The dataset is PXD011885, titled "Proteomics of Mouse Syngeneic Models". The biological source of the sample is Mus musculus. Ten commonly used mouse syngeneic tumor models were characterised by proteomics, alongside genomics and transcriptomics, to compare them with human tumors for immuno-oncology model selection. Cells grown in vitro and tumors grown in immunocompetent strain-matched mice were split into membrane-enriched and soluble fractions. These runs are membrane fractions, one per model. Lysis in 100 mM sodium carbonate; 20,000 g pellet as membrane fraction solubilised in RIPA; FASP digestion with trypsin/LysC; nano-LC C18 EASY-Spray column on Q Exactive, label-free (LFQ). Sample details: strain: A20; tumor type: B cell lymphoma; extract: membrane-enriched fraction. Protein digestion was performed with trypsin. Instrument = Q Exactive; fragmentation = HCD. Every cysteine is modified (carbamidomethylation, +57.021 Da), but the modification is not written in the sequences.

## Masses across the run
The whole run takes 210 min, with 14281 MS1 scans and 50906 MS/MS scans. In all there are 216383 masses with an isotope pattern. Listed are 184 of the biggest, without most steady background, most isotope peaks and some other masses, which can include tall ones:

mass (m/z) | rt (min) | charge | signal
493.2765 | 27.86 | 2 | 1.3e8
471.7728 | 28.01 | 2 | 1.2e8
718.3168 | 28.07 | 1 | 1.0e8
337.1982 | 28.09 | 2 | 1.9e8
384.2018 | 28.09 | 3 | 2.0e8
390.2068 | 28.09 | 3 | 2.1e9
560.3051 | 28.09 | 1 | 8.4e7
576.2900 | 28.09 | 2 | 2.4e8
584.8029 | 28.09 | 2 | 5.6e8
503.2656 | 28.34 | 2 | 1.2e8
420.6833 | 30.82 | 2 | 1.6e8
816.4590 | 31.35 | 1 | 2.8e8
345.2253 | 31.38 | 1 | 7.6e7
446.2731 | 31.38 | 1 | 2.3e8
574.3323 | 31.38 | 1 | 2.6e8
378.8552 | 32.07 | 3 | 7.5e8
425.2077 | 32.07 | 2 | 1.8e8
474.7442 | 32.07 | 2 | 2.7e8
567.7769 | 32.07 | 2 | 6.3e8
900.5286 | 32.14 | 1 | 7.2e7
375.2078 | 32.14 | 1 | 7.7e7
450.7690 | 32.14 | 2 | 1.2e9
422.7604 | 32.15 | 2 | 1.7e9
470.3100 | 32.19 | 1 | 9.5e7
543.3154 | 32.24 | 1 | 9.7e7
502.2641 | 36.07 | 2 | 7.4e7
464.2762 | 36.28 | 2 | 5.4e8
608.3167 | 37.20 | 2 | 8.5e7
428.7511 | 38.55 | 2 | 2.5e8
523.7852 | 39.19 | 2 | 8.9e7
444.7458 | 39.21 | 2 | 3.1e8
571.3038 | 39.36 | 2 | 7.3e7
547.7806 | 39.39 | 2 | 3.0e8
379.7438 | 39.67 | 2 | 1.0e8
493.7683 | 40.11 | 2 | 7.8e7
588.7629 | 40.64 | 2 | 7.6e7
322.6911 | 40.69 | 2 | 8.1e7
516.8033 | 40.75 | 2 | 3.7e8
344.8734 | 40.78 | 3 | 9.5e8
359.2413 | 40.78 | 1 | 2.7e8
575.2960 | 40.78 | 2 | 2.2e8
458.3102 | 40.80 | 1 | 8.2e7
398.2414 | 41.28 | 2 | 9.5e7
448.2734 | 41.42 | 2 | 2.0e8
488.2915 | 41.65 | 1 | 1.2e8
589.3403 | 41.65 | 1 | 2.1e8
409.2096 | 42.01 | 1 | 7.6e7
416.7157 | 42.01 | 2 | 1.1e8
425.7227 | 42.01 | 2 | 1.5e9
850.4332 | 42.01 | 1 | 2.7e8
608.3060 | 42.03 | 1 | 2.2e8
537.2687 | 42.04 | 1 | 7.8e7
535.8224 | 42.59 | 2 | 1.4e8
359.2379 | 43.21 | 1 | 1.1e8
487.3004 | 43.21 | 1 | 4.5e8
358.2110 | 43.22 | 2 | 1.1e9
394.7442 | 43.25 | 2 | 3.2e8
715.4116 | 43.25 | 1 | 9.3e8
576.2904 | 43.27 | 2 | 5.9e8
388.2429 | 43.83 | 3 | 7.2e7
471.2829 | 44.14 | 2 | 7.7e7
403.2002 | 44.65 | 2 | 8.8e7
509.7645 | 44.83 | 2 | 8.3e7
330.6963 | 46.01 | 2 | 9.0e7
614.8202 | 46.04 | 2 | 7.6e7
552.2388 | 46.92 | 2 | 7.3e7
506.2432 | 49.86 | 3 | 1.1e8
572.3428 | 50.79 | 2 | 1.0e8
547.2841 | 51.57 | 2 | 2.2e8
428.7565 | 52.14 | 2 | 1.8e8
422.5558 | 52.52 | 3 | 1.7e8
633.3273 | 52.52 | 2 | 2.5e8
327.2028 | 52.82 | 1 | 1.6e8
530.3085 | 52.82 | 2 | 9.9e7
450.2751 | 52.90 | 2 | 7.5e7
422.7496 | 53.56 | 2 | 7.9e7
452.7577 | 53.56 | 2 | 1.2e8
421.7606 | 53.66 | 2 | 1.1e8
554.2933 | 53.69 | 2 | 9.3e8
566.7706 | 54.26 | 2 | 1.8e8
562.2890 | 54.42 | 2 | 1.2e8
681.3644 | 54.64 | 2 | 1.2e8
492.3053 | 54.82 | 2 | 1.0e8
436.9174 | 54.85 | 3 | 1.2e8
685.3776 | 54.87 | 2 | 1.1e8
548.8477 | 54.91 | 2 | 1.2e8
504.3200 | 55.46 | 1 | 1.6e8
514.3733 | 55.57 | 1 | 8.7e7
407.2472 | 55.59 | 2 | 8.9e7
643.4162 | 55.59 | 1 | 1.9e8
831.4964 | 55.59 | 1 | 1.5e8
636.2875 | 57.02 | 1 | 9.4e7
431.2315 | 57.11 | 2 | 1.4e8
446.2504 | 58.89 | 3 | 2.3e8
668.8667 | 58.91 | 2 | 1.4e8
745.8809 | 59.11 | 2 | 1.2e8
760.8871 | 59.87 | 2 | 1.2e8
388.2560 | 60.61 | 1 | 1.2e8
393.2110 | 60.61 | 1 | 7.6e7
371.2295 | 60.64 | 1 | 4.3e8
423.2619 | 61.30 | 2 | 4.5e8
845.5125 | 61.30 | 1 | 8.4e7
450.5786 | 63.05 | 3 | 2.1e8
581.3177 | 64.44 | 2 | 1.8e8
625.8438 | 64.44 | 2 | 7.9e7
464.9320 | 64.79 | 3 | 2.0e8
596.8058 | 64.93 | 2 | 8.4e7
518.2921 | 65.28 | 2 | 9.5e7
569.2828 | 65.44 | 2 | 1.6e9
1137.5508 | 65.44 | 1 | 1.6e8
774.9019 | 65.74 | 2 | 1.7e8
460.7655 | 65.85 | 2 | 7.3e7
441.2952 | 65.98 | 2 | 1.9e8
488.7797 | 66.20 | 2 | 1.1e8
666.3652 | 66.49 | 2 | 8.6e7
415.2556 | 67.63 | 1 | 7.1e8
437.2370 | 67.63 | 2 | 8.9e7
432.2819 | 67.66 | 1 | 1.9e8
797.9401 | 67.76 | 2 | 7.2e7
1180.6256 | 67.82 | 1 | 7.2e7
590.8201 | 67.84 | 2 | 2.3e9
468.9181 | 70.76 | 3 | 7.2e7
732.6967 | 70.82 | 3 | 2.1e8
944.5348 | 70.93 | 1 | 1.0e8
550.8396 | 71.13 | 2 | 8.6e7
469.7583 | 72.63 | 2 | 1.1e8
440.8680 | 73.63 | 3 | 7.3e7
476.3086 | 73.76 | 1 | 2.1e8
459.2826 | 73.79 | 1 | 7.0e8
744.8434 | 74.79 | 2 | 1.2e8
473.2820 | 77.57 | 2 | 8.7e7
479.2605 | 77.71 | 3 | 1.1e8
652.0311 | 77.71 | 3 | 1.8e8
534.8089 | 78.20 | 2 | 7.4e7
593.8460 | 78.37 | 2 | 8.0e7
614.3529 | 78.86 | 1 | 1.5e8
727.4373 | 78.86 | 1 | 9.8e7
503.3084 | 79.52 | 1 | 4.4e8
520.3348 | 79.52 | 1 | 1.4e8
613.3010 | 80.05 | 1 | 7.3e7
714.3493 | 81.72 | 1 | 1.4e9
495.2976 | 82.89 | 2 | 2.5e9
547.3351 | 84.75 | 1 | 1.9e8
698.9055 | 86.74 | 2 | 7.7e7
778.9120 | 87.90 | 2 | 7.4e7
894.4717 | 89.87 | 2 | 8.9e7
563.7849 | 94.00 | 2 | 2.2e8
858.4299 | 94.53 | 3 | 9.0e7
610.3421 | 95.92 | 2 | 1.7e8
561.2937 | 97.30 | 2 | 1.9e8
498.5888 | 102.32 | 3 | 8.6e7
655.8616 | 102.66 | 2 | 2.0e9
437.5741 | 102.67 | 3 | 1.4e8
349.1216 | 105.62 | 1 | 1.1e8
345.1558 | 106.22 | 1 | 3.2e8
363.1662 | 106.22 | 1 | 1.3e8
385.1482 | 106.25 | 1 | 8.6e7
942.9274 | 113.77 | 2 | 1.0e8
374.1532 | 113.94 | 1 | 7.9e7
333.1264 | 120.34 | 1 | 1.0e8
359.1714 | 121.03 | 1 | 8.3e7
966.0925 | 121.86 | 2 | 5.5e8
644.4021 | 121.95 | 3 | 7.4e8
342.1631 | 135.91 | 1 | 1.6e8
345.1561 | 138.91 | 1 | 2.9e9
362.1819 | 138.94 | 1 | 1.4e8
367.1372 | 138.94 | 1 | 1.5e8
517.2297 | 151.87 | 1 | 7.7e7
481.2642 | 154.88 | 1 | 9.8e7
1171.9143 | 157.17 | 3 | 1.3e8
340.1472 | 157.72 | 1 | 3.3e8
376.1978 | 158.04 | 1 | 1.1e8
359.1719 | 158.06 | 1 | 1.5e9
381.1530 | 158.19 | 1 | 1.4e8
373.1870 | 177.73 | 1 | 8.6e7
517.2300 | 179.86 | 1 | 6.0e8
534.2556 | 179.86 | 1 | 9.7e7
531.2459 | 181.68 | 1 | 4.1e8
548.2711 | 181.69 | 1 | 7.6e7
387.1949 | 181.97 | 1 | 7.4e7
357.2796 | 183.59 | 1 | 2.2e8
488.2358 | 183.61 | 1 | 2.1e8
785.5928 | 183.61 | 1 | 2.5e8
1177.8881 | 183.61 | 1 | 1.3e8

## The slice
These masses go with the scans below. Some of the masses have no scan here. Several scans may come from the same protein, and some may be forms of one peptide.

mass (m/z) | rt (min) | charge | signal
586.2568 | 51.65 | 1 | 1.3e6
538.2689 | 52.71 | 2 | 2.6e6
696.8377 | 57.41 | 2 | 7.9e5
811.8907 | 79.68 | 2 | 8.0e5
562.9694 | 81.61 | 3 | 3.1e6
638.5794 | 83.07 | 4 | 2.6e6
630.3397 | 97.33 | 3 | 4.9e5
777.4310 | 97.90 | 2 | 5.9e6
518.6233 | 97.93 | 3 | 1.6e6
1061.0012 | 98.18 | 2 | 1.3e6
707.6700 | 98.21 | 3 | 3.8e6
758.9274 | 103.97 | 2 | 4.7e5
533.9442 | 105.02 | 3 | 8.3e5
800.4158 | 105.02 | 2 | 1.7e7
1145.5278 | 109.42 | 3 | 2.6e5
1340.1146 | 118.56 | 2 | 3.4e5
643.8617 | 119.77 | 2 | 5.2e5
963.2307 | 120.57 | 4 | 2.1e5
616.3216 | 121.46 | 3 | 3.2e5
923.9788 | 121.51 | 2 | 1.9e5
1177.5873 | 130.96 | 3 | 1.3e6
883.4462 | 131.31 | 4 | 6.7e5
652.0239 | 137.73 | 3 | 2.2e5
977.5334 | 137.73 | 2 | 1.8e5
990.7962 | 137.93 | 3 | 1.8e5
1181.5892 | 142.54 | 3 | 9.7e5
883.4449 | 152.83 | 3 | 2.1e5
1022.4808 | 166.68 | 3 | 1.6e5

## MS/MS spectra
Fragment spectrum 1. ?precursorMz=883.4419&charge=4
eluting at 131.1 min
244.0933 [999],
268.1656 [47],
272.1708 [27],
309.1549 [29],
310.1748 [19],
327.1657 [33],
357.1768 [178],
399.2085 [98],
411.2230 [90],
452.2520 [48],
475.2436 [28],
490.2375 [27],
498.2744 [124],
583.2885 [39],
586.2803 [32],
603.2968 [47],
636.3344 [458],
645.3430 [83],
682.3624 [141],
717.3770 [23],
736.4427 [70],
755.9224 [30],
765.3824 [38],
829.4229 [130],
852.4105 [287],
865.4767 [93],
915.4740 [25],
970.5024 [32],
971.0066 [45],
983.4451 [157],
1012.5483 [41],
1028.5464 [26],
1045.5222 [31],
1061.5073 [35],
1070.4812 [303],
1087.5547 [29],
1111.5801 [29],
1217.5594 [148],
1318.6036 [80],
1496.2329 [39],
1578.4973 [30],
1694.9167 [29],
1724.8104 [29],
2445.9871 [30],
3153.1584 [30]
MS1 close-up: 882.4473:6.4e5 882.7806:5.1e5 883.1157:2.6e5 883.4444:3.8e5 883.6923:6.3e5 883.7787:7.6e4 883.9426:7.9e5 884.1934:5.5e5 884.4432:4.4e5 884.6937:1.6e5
Putative IDs:
1. DQIPSPGLMVFPKPQTALEYTFSMSEPQTYK 0.90
Protein: Sodium/potassium-transporting ATPase subunit beta-3 (Atp1b3, P97370)
Matched peaks:
- 244.09: b2
- 268.17: int PGL
- 309.15: int PQT-H2O
- 310.17: y2
- 327.17: int PQT
- 357.18: b3
- 399.21: int PGLM
- 411.22: y3
- 452.25: int PSPGL
- 498.27: int PGLMV
- 583.29: int PSPGLM
- 636.33: y5
- 645.34: int PGLMVF
- 765.38: y6
- 852.41: y7
- 983.45: y8
- 1070.48: y9
- 1217.56: y10
- 1318.60: y11

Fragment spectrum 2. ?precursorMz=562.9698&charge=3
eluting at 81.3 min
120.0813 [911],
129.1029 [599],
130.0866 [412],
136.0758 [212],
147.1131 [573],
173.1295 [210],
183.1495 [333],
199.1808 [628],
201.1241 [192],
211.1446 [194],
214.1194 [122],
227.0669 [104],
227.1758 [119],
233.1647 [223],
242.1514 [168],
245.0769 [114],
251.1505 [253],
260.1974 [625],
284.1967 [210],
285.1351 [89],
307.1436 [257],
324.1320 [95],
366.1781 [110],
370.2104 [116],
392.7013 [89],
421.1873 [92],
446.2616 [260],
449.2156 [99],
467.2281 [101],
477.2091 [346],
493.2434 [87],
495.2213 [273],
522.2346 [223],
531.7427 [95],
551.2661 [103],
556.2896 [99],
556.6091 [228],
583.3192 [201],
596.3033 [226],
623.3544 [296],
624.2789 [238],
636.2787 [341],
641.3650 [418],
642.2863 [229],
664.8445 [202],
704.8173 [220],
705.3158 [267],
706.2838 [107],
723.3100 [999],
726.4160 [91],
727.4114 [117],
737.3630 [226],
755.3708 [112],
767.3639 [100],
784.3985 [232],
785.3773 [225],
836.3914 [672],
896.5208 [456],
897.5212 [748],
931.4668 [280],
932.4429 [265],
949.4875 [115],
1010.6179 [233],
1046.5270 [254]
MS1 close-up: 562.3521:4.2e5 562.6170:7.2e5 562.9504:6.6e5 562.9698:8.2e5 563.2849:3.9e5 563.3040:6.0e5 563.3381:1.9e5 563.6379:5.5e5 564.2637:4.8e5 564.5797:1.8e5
Putative IDs:
1. LQQASLPLLSNTNCK 0.99
Protein: Chymotrypsinogen A (P00766, Bos taurus), a common contaminant
Matched peaks:
- 129.10: y1-H2O
- 130.09: y1-NH3
- 147.11: y1
- 242.15: b2
- 307.14: y2
- 370.21: b3
- 421.19: y3
- 522.23: y4
- 623.35: b6-H2O
- 636.28: y5
- 641.37: b6
- 706.28: y6-NH3
- 723.31: y6
- 836.39: y7
- 931.47: y8-H2O
- 932.44: y8-NH3
- 949.49: y8
- 1046.53: y9
Probable co-eluting peptide: EDLHFLFSNHGEIK (3+), giving b2 245.08, y2 260.20, y4 446.26, b4 495.22, y5 583.32, b5 642.29, b6 755.37, y7 784.40

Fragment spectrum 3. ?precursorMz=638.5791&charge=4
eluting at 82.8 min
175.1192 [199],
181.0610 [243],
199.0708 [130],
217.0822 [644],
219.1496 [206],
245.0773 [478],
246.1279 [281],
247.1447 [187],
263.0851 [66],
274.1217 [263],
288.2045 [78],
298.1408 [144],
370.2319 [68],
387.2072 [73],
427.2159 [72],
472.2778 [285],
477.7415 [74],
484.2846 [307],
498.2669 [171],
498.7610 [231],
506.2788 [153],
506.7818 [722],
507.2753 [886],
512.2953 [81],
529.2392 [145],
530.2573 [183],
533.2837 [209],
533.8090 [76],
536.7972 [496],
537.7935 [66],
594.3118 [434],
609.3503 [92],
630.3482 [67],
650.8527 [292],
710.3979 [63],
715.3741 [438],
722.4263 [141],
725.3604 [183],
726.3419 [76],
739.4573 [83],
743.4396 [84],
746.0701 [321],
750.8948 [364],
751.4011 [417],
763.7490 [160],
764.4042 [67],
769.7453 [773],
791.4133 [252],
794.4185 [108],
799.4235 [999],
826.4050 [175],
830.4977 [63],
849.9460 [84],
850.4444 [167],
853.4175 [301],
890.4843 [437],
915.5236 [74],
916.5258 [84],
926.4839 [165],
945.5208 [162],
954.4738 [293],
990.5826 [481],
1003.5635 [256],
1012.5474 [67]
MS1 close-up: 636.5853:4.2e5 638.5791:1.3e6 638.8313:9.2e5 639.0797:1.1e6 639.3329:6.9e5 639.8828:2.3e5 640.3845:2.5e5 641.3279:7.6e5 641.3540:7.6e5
Putative IDs:
1. DEAGRPVQTPAEIDEGFPLTRPR 0.99
Protein: LOC72520 protein (LOC72520, Q811J2)
Matched peaks:
- 175.12: y1
- 217.08: a2
- 245.08: b2
- 298.14: int PAE
- 370.23: y6(2+)
- 427.22: b8(2+)
- 472.28: y8(2+)
- 477.74: b9(2+)
- 512.30: y4-NH3
- 529.24: b5
- 533.28: y14(3+)
- 536.80: y9(2+)
- 594.31: y10(2+)
- 650.85: y11(2+)
- 715.37: y12(2+)
- 722.43: y6-NH3
- 725.36: b7
- 739.46: y6
- 746.07: y20(3+)
- 750.89: y13(2+)
- 751.40: y13(2+) 13C
- 769.75: y21(3+)
- 799.42: y14(2+)
- 849.95: y15(2+)
- 850.44: y15(2+) 13C
- 853.42: b8
- 954.47: b9

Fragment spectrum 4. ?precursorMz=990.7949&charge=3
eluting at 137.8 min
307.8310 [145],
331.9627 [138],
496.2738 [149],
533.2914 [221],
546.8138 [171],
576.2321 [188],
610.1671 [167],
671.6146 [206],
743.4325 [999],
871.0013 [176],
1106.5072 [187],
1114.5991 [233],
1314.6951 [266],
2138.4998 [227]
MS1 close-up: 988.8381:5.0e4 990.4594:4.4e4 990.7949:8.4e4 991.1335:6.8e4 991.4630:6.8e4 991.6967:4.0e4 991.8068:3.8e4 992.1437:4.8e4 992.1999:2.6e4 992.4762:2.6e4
Putative IDs:
1. ADDFSCEQEEAFLLAEEEIPLGEVTK selected as M+1 0.55
Protein: Next to BRCA1 gene 1 protein (Nbr1, P97432), if the peptide is right
Matched peaks:
- 496.27: int PLGEV
- 533.29: y5
- 743.43: y7
- 1114.60: y10
- 1314.70: y12

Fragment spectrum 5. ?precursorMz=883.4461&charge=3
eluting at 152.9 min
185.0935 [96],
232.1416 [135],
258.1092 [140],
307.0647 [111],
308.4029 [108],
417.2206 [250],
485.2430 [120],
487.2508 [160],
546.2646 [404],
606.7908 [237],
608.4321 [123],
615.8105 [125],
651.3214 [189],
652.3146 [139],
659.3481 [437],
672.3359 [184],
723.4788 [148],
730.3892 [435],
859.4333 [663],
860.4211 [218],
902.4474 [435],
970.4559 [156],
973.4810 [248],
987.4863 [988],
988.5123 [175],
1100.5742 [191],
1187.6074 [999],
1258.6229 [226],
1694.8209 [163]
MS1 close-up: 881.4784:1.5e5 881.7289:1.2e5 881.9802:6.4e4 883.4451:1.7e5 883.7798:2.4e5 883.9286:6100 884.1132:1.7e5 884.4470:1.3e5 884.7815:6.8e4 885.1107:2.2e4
Putative IDs:
1. PSVLGSMMVASTSAAASLQEALENAGR 0.99
Protein: Nuclear pore complex protein Nup155 (Nup155, Q99P88)
Matched peaks:
- 185.09: b2
- 232.14: y2
- 258.11: int QE
- 417.22: y4
- 485.24: y9-H2O(2+)
- 546.26: y5
- 659.35: y6
- 672.34: b7
- 730.39: y7
- 859.43: y8
- 902.45: b9
- 970.46: y9-NH3
- 973.48: b10
- 987.49: y9
- 1100.57: y10
- 1187.61: y11
- 1258.62: y12

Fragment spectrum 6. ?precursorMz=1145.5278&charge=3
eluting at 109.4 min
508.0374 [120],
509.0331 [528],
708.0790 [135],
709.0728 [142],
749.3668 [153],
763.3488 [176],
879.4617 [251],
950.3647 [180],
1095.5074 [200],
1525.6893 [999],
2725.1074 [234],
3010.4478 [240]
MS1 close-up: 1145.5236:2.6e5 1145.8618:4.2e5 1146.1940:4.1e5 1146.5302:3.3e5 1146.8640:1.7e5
Putative IDs:
1. KEFVEVFPMQDSGADGTAPAFDSSTATMNLDR 0.60
Protein: Inositol 1,4,5-trisphosphate-gated calcium channel ITPR3 (Itpr3, P70227), if the peptide is right
Matched peaks:
- 749.37: y6
- 763.35: y14(2+)
- 879.46: b7
- 1095.51: y10
- 1525.69: y14

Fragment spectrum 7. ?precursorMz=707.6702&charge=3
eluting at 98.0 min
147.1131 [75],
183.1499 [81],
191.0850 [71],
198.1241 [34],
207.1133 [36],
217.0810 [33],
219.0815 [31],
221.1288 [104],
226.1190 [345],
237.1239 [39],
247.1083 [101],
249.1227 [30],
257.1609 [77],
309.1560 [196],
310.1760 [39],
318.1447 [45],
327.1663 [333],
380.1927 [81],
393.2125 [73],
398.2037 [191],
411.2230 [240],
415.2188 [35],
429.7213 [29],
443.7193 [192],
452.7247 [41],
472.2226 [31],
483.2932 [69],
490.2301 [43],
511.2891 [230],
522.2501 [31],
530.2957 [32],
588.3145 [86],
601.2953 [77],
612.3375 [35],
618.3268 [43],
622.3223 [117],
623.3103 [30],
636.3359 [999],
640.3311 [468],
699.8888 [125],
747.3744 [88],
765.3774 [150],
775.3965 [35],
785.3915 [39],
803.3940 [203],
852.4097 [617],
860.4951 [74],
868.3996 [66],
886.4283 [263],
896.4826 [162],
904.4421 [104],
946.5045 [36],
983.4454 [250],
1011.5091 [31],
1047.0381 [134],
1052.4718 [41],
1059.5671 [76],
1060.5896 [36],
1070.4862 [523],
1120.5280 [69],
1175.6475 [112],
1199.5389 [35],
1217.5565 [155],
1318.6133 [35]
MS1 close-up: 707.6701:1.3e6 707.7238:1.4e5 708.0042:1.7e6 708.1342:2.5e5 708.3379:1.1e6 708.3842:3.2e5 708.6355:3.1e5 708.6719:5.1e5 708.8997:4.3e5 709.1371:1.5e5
Relative to scan 1, the neutral mass is about 1409.75 Da lighter. Shared peaks include that scan's y2, y3, y5, y6, y7, y8, y9 and y10.
Putative IDs:
1. PQTALEYTFSMSEPQTYK 0.99
Protein: Sodium/potassium-transporting ATPase subunit beta-3 (Atp1b3, P97370)
Matched peaks:
- 147.11: y1
- 191.09: int SM-CO
- 198.12: a2
- 217.08: int SE
- 219.08: int SM
- 221.13: int TF-CO
- 226.12: b2
- 249.12: int TF
- 309.16: b3-H2O
- 310.18: y2
- 327.17: b3
- 380.19: b4-H2O
- 393.21: y3-H2O
- 398.20: b4
- 411.22: y3
- 415.22: int TALE
- 483.29: a5
- 490.23: int PQTY
- 511.29: b5
- 612.34: a6
- 618.33: y5-H2O
- 622.32: b6-H2O
- 623.31: b6-NH3
- 636.34: y5
- 640.33: b6
- 747.37: y6-H2O
- 765.38: y6
- 775.40: a7
- 803.39: b7
- 852.41: y7
- 886.43: b8-H2O
- 904.44: b8
- 983.45: y8
- 1052.47: y9-H2O
- 1070.49: y9
- 1120.53: b10-H2O
- 1199.54: y10-H2O
- 1217.56: y10

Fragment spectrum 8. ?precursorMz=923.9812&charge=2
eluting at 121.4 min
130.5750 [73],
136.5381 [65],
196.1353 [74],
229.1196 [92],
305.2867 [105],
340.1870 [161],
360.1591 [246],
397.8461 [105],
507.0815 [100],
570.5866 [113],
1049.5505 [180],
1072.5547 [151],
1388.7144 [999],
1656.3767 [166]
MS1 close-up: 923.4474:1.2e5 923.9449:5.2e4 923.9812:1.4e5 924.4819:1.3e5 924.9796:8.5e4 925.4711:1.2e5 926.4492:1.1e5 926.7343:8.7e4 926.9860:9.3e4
Putative IDs:
1. IDMVPELLSSNLCSLR 0.90
Protein: Exosome complex exonuclease RRP44 (Dis3, Q9CSH3)
Matched peaks:
- 229.12: b2
- 340.19: int PEL
- 360.16: b3
- 1049.55: y9
- 1388.71: y12

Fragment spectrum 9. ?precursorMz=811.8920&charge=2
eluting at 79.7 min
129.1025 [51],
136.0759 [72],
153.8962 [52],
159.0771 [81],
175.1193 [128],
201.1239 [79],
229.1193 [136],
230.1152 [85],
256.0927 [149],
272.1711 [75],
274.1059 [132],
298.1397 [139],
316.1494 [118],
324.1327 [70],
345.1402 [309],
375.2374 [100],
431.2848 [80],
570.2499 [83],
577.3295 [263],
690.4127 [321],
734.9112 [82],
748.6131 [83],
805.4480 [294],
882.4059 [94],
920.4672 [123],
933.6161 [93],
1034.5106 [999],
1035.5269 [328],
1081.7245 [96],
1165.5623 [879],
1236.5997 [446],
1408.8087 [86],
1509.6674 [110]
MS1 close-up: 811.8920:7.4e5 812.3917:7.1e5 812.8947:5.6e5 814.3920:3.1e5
Putative IDs:
1. IDSAAMNDDITTSLR 0.99
Protein: Exosome complex exonuclease RRP44 (Dis3, Q9CSH3)
Matched peaks:
- 159.08: int SA
- 175.12: y1
- 201.12: a2
- 229.12: b2
- 230.12: int SAA
- 256.09: int DSA-H2O
- 274.11: int DSA
- 298.14: b3-H2O
- 316.15: b3
- 345.14: int DSAA
- 375.24: y3
- 577.33: y5
- 690.41: y6
- 805.45: y7
- 920.47: y8
- 1034.51: y9
- 1165.56: y10
- 1236.60: y11
- 1509.67: y14

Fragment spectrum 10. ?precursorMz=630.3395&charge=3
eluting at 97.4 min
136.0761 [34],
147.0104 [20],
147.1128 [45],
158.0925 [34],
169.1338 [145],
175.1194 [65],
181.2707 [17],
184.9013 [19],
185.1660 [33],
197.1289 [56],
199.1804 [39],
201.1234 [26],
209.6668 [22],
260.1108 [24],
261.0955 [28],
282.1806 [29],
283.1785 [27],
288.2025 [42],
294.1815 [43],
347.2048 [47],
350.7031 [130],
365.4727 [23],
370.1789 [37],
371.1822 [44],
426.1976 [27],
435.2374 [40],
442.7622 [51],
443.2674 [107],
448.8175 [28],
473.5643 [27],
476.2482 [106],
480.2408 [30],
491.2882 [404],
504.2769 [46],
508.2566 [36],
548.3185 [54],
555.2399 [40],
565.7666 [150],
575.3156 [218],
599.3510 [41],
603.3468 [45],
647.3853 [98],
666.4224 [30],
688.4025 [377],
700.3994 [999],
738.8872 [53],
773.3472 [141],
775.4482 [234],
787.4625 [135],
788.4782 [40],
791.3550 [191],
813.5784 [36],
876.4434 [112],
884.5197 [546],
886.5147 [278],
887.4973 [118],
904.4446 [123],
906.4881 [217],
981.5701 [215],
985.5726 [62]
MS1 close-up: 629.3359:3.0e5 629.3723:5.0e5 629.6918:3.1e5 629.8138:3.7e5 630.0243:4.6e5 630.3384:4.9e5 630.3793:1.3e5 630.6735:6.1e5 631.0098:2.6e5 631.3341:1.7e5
Putative IDs:
1. EDKEAFAIVSVPVSEIR 0.99
Protein: Inositol 1,4,5-trisphosphate-gated calcium channel ITPR3 (Itpr3, P70227)
Matched peaks:
- 158.09: y1-NH3
- 175.12: y1
- 288.20: y2
- 350.70: y6(2+)
- 435.24: y8-NH3(2+)
- 504.28: y4
- 555.24: b5-H2O
- 603.35: y5
- 700.40: y6
- 773.35: b7-H2O
- 791.36: b7
- 876.44: a8
- 886.51: y8
- 904.44: b8
- 985.57: y9
Probable co-eluting peptide: SPLHLVQMPPVIVETAR (3+), giving y3 347.20, y4 476.25, b5 548.32, y5 575.32, b6 647.39, y6 688.40, b7 775.45, y7 787.46, y8 884.52, b8 906.49, y9 981.57

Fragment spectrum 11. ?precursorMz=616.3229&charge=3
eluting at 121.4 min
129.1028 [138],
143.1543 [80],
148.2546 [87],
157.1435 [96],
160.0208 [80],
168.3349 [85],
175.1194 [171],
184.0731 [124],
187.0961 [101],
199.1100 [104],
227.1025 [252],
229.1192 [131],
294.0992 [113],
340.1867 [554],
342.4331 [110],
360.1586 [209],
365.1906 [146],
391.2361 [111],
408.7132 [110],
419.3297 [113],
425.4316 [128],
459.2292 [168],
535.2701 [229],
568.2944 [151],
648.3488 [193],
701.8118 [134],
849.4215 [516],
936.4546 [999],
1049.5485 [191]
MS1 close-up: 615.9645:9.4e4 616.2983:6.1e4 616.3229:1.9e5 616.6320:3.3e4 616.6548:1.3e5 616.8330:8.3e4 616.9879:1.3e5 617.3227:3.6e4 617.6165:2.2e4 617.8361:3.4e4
The same neutral mass as scan 8, in a different charge state and at about the same time. The peaks in common include that scan's b2, b3 and y9.
Putative IDs:
1. IDMVPELLSSNLCSLR 0.99
Protein: Exosome complex exonuclease RRP44 (Dis3, Q9CSH3)
Matched peaks:
- 175.12: y1
- 199.11: int PE-CO
- 227.10: int PE
- 229.12: b2
- 340.19: int PEL
- 360.16: b3
- 459.23: b4
- 535.27: y4
- 648.35: y5
- 849.42: y7
- 936.45: y8
- 1049.55: y9

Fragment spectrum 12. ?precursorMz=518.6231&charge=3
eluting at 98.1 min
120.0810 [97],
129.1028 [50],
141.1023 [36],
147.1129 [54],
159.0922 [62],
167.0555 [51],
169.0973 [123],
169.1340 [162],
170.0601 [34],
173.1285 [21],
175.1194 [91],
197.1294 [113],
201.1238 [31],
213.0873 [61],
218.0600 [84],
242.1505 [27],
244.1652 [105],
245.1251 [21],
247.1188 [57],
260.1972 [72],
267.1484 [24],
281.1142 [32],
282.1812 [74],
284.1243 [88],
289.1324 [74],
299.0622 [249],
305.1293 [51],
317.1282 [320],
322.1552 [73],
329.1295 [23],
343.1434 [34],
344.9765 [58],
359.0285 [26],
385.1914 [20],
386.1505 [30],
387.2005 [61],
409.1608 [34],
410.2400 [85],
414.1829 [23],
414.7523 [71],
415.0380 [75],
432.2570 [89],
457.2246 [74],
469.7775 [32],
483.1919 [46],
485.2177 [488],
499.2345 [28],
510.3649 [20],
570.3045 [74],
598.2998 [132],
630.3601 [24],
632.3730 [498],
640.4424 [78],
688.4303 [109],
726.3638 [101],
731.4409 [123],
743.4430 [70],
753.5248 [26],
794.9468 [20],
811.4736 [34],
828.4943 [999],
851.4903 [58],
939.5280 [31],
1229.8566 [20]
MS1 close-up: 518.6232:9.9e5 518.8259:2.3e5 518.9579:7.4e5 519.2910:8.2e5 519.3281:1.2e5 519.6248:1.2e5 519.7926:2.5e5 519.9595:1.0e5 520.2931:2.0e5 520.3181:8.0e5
Putative IDs:
1. CGVPAIQPVLSGLSR 0.99
Protein: Chymotrypsinogen A (P00766, Bos taurus), a common contaminant
Matched peaks:
- 141.10: int PA-CO
- 169.10: int PA
- 169.13: int VP-CO
- 173.13: int LS-CO
- 175.12: y1
- 197.13: int VP
- 201.12: int LS
- 218.06: b2
- 242.15: int IQ
- 245.13: y2-NH3
- 282.18: int PAI
- 289.13: a3
- 317.13: b3
- 410.24: int PAIQ
- 414.18: b4
- 414.75: y8(2+)
- 432.26: y4
- 457.22: a5
- 469.78: y9-H2O(2+)
- 485.22: b5
- 570.30: a6
- 598.30: b6
- 632.37: y6
- 726.36: b7
- 731.44: y7
- 811.47: y8-NH3
- 828.49: y8
- 939.53: y9-NH3

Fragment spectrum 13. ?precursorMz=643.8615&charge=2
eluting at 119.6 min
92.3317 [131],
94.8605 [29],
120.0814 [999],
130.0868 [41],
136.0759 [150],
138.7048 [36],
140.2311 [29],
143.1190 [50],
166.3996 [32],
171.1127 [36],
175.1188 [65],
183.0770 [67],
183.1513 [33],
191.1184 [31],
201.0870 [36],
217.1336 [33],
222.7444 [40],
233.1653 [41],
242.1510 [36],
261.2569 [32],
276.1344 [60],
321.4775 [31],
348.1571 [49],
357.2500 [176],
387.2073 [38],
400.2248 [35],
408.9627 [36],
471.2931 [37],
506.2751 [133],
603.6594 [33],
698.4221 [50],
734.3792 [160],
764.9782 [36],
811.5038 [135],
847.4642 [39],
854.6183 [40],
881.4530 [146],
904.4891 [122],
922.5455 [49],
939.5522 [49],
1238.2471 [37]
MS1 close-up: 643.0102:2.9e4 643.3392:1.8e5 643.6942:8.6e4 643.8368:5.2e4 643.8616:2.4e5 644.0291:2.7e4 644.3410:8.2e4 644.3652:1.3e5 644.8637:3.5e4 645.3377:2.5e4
Putative IDs:
1. [+42.0106]-SAFQINLNPLK 0.99
Protein: Synaptophysin-like protein 1 (Sypl1, O09117)
Matched peaks:
- 120.08: imm. F
- 130.09: y1-NH3
- 183.08: b2-H2O
- 201.09: b2
- 242.15: int QI
- 276.13: int FQ
- 348.16: b3
- 357.25: y3
- 471.29: y4
- 698.42: y6
- 811.50: y7
- 922.55: y8-NH3

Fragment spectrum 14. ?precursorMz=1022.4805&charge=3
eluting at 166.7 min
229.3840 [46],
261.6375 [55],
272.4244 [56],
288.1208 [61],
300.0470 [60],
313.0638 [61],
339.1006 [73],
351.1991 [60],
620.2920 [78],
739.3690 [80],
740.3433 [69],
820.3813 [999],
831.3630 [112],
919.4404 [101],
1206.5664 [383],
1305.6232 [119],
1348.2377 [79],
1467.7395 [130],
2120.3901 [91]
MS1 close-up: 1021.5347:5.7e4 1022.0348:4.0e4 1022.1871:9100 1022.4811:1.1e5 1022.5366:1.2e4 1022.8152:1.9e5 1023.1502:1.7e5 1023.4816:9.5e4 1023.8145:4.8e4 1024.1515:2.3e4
Putative IDs:
1. FASTMEFVEDYLNNVVSEAVPFANDEK 0.60
Protein: Inositol 1,4,5-trisphosphate-gated calcium channel ITPR3 (Itpr3, P70227), if the peptide is right
Matched peaks:
- 288.12: int SEA
- 820.38: y7
- 919.44: y8
- 1206.57: y11
- 1305.62: y12

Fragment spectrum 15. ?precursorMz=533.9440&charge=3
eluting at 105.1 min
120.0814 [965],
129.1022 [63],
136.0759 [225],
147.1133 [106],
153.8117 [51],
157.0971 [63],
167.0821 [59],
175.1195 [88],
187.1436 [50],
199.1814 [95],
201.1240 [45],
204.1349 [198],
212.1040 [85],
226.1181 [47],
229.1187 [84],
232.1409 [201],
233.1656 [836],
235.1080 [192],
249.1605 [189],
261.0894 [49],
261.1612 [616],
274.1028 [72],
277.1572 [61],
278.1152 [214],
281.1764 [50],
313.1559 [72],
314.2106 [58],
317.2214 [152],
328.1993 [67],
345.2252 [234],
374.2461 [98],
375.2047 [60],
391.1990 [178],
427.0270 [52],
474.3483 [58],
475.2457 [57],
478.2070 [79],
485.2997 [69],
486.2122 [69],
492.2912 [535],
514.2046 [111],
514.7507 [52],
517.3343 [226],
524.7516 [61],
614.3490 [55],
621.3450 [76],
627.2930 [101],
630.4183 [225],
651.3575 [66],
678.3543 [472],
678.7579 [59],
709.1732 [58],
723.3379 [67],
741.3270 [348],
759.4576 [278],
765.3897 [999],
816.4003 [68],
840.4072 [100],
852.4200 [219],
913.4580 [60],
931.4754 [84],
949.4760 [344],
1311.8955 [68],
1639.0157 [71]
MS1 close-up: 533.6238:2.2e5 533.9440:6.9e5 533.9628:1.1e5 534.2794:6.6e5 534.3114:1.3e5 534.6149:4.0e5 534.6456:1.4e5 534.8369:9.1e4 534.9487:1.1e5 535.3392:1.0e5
Putative IDs:
1. LFIYNPSSGEFLGR 0.99
Protein: Sodium/potassium-transporting ATPase subunit beta-3 (Atp1b3, P97370)
Matched peaks:
- 120.08: imm. F
- 136.08: imm. Y
- 175.12: y1
- 212.10: int NP
- 232.14: y2
- 233.17: a2
- 249.16: int IY-CO
- 261.16: b2
- 274.10: int SGE
- 277.16: int IY
- 278.12: int YN
- 328.20: y3-NH3
- 345.23: y3
- 374.25: b3
- 391.20: int IYN
- 475.25: y9(2+)
- 492.29: y4
- 621.35: y5
- 651.36: b5
- 678.35: y6
- 765.39: y7
- 852.42: y8
- 931.48: y9-H2O
- 949.48: y9
Probable co-eluting peptide: DFNHINVELSLLGK (3+), giving y1 147.11, y2 204.13, y3 317.22, b4 514.20, y5 517.33, b5 627.29, y6 630.42, y7 759.46, b7 840.41

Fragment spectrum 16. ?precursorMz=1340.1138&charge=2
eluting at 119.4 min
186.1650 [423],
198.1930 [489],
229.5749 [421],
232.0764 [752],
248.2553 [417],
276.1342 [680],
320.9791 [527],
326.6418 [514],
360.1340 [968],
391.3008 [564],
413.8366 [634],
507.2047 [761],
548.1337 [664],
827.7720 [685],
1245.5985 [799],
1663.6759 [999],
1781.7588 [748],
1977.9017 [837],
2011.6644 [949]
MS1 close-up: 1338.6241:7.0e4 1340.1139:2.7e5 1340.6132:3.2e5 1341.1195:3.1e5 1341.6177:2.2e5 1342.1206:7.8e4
Putative IDs:
1. ACQFPVSLLEECSGVTDANFGYSK 0.60
Protein: Sodium/potassium-transporting ATPase subunit beta-3 (Atp1b3, P97370), if the peptide is right
Matched peaks:
- 232.08: b2
- 360.13: b3
- 507.20: b4
- 1245.60: y12
- 1663.68: y15

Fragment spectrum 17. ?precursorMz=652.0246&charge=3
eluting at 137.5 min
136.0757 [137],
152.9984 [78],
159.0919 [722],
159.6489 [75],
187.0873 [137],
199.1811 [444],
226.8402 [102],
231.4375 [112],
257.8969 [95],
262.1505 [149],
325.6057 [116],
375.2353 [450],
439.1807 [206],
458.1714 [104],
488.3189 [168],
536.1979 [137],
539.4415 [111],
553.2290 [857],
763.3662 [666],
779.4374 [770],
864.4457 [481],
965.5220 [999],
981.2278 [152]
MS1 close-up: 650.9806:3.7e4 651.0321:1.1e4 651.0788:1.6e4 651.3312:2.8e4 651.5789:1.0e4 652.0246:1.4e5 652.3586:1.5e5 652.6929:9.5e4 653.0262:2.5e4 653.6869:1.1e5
Putative IDs:
1. LLPPEDNPLWQYLLSR 0.90
Protein: Catechol O-methyltransferase domain-containing protein 1 (Comtd1, Q8BIG7)
Matched peaks:
- 136.08: imm. Y
- 159.09: imm. W
- 199.18: a2
- 262.15: y2
- 375.24: y3
- 439.18: int PPED
- 488.32: y4
- 553.23: int PPEDN
- 779.44: y6
- 864.45: y14(2+)
- 965.52: y7

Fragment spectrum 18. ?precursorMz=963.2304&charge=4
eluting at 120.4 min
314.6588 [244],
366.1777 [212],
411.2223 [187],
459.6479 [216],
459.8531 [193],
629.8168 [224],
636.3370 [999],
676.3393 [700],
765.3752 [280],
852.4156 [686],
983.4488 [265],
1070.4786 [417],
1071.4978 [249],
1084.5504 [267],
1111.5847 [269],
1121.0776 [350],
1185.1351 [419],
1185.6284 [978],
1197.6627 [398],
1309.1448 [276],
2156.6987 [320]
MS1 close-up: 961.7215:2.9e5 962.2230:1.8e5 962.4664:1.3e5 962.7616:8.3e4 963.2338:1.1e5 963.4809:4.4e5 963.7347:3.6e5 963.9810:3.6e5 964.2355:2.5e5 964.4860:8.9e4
Against scan 1, this peptide measures about 319.15 Da heavier. Recurring here: scan 1's y3, y5, y6, y7, y8 and y9. Shifted by that mass: scan 1's b3 to 676.34 (b5 here).
Putative IDs:
1. YRDQIPSPGLMVFPKPQTALEYTFSMSEPQTYK 0.90
Protein: Sodium/potassium-transporting ATPase subunit beta-3 (Atp1b3, P97370)
Matched peaks:
- 411.22: y3
- 629.82: b11(2+)
- 636.34: y5
- 676.34: b5
- 765.38: y6
- 852.42: y7
- 983.45: y8
- 1070.48: y9
- 1111.58: b20-H2O(2+)
- 1185.14: b21(2+)
- 1185.63: b21(2+) 13C

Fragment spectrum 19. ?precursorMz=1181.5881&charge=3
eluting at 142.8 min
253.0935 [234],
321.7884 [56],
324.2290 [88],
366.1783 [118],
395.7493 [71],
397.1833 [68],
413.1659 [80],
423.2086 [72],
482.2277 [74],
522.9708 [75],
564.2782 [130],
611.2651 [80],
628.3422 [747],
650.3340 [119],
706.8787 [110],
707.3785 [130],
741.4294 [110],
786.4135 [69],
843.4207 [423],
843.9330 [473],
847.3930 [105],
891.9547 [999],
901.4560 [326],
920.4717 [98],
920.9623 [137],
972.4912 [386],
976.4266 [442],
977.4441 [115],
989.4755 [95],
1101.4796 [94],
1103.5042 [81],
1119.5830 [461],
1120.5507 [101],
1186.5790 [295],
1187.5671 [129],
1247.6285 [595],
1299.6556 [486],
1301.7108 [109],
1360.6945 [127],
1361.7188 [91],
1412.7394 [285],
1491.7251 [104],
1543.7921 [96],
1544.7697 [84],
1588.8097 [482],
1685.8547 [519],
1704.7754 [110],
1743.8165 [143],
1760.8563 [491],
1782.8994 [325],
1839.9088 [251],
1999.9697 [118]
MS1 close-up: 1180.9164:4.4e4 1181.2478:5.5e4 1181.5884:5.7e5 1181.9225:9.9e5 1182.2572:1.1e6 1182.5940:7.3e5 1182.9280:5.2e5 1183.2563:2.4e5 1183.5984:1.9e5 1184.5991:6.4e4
Putative IDs:
1. DHLPTPGEEPLILMCGPPPMIQFACLPNLER 0.99
Protein: NADH-cytochrome b5 reductase 3 (Cyb5r3, Q9DCN2)
Matched peaks:
- 253.09: b2
- 324.23: int PLI
- 366.18: b3
- 413.17: int PGEE
- 423.21: int PPPM
- 482.23: int PTPGE
- 564.28: b5
- 611.27: int PTPGEE
- 628.34: y5
- 650.33: b12(2+)
- 706.88: b13(2+)
- 707.38: b13(2+) 13C
- 741.43: y6
- 843.42: y14(2+)
- 847.39: b8
- 891.95: y15(2+)
- 901.46: y7
- 920.47: y16(2+)
- 972.49: y8
- 976.43: b9
- 1119.58: y9
- 1186.58: b11
- 1247.63: y10
- 1299.66: b12
- 1360.69: y11
- 1412.74: b13
- 1491.73: y12
- 1543.79: b14
- 1588.81: y13
- 1685.85: y14
- 1760.86: b16
- 1782.90: y15
- 1839.91: y16
- 1999.97: y17

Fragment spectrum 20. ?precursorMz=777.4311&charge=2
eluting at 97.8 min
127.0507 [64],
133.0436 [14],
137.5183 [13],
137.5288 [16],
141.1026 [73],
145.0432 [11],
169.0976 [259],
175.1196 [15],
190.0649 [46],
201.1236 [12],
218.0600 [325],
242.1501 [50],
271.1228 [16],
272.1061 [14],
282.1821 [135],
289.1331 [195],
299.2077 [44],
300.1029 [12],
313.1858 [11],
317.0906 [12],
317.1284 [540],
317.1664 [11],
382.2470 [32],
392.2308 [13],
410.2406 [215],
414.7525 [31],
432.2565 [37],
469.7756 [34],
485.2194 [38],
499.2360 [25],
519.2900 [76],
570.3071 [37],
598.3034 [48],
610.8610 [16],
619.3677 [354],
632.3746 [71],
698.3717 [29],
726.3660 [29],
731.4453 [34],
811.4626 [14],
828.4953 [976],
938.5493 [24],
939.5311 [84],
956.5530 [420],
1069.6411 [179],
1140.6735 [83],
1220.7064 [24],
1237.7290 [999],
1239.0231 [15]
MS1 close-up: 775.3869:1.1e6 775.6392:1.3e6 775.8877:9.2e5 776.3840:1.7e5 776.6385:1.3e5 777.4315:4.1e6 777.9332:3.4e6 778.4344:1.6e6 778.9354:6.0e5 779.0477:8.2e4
The same neutral mass as scan 12, at another charge and at about the same time. Recurring here: that scan's b6, b7, y1, y4, y6, y7, y8 and y8(2+).
Putative IDs:
1. CGVPAIQPVLSGLSR 0.99
Protein: Chymotrypsinogen A (P00766, Bos taurus), a common contaminant
Matched peaks:
- 133.04: a1
- 141.10: int PA-CO
- 169.10: int PA
- 175.12: y1
- 190.06: a2
- 201.12: int LS
- 218.06: b2
- 242.15: int IQ
- 282.18: int PAI
- 289.13: a3
- 313.19: int AIQ
- 317.13: b3
- 410.24: int PAIQ
- 414.75: y8(2+)
- 432.26: y4
- 469.78: y9-H2O(2+)
- 485.22: b5
- 519.29: y5
- 570.31: a6
- 598.30: b6
- 610.86: y12-NH3(2+)
- 619.37: y12(2+)
- 632.37: y6
- 698.37: a7
- 726.37: b7
- 731.45: y7
- 811.46: y8-NH3
- 828.50: y8
- 938.55: y9-H2O
- 939.53: y9-NH3
- 956.55: y9
- 1069.64: y10
- 1140.67: y11
- 1220.71: y12-NH3
- 1237.73: y12

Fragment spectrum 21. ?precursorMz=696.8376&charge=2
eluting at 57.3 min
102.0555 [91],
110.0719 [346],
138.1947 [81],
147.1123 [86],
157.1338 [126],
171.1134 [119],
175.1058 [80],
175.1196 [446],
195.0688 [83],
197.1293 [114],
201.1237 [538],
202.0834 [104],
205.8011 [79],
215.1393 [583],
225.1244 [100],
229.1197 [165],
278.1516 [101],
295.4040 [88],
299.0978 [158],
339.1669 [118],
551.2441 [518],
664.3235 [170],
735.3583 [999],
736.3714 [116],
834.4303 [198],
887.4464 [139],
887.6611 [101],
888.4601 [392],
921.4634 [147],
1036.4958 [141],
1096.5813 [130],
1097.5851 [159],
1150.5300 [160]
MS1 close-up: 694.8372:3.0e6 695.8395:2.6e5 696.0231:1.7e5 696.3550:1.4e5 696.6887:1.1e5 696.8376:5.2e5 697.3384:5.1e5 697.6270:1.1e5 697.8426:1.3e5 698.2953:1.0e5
Putative IDs:
1. ELNDSVALSSSDR 0.99
Protein: Nuclear pore complex protein Nup155 (Nup155, Q99P88)
Matched peaks:
- 102.06: a1
- 171.11: int VA
- 175.12: y1
- 201.12: int LS
- 215.14: a2
- 225.12: b2-H2O
- 339.17: b3-H2O
- 551.24: y5
- 664.32: y6
- 735.36: y7
- 834.43: y8
- 921.46: y9
- 1036.50: y10
- 1150.53: y11

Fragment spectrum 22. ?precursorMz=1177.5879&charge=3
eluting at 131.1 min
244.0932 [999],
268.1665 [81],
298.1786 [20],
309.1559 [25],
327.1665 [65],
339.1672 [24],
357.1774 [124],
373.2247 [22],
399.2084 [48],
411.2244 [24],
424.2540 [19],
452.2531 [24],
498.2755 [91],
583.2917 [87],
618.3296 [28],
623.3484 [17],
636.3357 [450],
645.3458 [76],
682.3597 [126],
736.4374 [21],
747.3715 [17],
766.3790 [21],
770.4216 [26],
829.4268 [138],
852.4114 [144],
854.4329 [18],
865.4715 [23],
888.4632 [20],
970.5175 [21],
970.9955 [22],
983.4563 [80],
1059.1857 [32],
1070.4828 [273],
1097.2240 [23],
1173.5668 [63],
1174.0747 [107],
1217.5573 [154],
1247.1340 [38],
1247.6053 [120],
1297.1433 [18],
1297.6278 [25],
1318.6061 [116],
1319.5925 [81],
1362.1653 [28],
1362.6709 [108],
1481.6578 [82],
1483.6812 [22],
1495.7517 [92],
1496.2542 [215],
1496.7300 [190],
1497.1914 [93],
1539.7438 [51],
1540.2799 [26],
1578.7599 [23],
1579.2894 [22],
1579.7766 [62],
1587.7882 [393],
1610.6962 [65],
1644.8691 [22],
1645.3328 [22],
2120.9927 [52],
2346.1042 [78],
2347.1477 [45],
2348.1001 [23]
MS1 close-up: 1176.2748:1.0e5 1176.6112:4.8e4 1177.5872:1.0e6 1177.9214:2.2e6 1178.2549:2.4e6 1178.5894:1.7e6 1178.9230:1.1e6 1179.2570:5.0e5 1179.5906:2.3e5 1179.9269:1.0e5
The same neutral mass as scan 1, at another charge and at about the same time. Shared peaks include scan 1's b3, y3, y5, y7, y8, y9, y10 and y11.
Putative IDs:
1. DQIPSPGLMVFPKPQTALEYTFSMSEPQTYK 0.99
Protein: Sodium/potassium-transporting ATPase subunit beta-3 (Atp1b3, P97370)
Matched peaks:
- 244.09: b2
- 268.17: int PGL
- 298.18: int IPS
- 309.16: int PQT-H2O
- 327.17: int PQT
- 339.17: b3-H2O
- 357.18: b3
- 373.22: int FPK
- 399.21: int PGLM
- 411.22: y3
- 452.25: int PSPGL
- 498.28: int PGLMV
- 583.29: int PSPGLM
- 618.33: y5-H2O
- 623.35: int PKPQTA
- 636.34: y5
- 645.35: int PGLMVF
- 747.37: y6-H2O
- 852.41: y7
- 983.46: y8
- 1070.48: y9
- 1173.57: y20(2+)
- 1174.07: y20(2+) 13C
- 1217.56: y10
- 1318.61: y11
- 1362.17: y23(2+)
- 1481.66: y12
- 1495.75: y26(2+)
- 1496.25: y26(2+) 13C
- 1496.73: b27(2+)
- 1578.76: y28-H2O(2+)
- 1579.29: y28-NH3(2+)
- 1587.79: y28(2+)
- 1610.70: y13
- 2120.99: y18
- 2346.10: y20

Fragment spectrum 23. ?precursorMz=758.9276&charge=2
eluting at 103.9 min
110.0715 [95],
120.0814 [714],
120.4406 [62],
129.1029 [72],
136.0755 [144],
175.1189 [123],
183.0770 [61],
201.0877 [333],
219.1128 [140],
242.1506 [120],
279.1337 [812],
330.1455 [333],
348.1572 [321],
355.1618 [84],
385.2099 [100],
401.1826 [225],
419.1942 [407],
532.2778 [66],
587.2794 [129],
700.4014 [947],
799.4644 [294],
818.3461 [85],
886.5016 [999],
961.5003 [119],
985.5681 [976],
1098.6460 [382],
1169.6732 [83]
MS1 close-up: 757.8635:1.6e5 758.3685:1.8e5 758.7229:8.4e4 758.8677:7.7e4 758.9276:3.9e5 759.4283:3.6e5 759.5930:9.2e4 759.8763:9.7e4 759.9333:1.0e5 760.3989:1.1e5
Compared with scan 10, the neutral mass is about 372.16 Da lighter. Recurring here: that scan's y1, y6, y8 and y9. Moved by the same mass: scan 10's b7 to 419.19 (b4 here), b8 to 532.28 (b5 here).
Putative IDs:
1. EAFAIVSVPVSEIR 0.99
Protein: Inositol 1,4,5-trisphosphate-gated calcium channel ITPR3 (Itpr3, P70227)
Matched peaks:
- 120.08: imm. F
- 175.12: y1
- 183.08: b2-H2O
- 201.09: b2
- 219.11: int AF
- 330.15: b3-H2O
- 348.16: b3
- 401.18: b4-H2O
- 419.19: b4
- 532.28: b5
- 700.40: y6
- 799.46: y7
- 886.50: y8
- 985.57: y9
- 1098.65: y10

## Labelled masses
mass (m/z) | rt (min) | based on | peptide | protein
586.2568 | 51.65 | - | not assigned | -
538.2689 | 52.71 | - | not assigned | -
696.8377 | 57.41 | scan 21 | ELNDSVALSSSDR | Nup155
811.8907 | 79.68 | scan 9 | IDSAAMNDDITTSLR | Dis3
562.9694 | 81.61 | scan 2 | LQQASLPLLSNTNCK | Chymotrypsinogen A (P00766) of Bos taurus, a contaminant
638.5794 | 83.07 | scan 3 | DEAGRPVQTPAEIDEGFPLTRPR | LOC72520 protein (Q811J2)
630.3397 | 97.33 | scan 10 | EDKEAFAIVSVPVSEIR | Itpr3
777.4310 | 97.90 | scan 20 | CGVPAIQPVLSGLSR | Chymotrypsinogen A (P00766) of Bos taurus, a contaminant
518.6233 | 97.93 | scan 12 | CGVPAIQPVLSGLSR | Chymotrypsinogen A (P00766) of Bos taurus, a contaminant
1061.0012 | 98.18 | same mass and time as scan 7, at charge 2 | PQTALEYTFSMSEPQTYK | Atp1b3
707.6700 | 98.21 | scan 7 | PQTALEYTFSMSEPQTYK | Atp1b3
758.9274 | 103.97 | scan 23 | EAFAIVSVPVSEIR | Itpr3
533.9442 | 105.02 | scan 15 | LFIYNPSSGEFLGR | Atp1b3
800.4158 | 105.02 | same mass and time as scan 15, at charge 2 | LFIYNPSSGEFLGR | Atp1b3
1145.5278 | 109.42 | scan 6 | KEFVEVFPMQDSGADGTAPAFDSSTATMNLDR (uncertain) | Itpr3, if the peptide is right
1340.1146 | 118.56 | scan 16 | ACQFPVSLLEECSGVTDANFGYSK (uncertain) | Atp1b3, if the peptide is right
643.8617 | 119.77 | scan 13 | [+42.0106]-SAFQINLNPLK | Sypl1
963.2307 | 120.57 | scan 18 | YRDQIPSPGLMVFPKPQTALEYTFSMSEPQTYK | Atp1b3
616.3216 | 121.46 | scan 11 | IDMVPELLSSNLCSLR | Dis3
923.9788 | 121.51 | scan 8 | IDMVPELLSSNLCSLR | Dis3
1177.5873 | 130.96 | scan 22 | DQIPSPGLMVFPKPQTALEYTFSMSEPQTYK | Atp1b3
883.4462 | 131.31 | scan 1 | DQIPSPGLMVFPKPQTALEYTFSMSEPQTYK | Atp1b3
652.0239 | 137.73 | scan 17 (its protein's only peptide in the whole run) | LLPPEDNPLWQYLLSR | Comtd1 (rests on one peptide)
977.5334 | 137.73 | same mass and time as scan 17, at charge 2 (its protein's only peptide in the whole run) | LLPPEDNPLWQYLLSR | Comtd1 (rests on one peptide)
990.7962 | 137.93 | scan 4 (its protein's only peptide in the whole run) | ADDFSCEQEEAFLLAEEEIPLGEVTK selected as M+1 (uncertain) | Nbr1, if the peptide is right (rests on one peptide)
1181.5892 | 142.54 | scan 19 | DHLPTPGEEPLILMCGPPPMIQFACLPNLER | Cyb5r3
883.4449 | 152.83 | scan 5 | PSVLGSMMVASTSAAASLQEALENAGR | Nup155
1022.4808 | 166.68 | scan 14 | FASTMEFVEDYLNNVVSEAVPFANDEK (uncertain) | Itpr3, if the peptide is right

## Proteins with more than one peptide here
- Scans 1, 7, 15, 18 and 22: 4 peptides of Sodium/potassium-transporting ATPase subunit beta-3 (Atp1b3, P97370). These scans cover residues 18-31 and 72-104 of its 278 residues. Scan 16 may belong here too.
- Scans 2, 12 and 20: 2 peptides of Chymotrypsinogen A (P00766, Bos taurus), a common contaminant. These scans cover residues 1-15 and 155-169 of its 245 residues.
- Scans 5 and 21: 2 peptides of Nuclear pore complex protein Nup155 (Nup155, Q99P88). These scans cover residues 2-28 and 1228-1240 of its 1391 residues.
- Scans 8, 9 and 11: 2 peptides of Exosome complex exonuclease RRP44 (Dis3, Q9CSH3). These scans cover residues 537-552 and 597-611 of its 958 residues.
- Scans 10 and 23: 2 peptides of Inositol 1,4,5-trisphosphate-gated calcium channel ITPR3 (Itpr3, P70227). These scans cover residues 424-440 of its 2670 residues. Scans 6 and 14 may belong here too.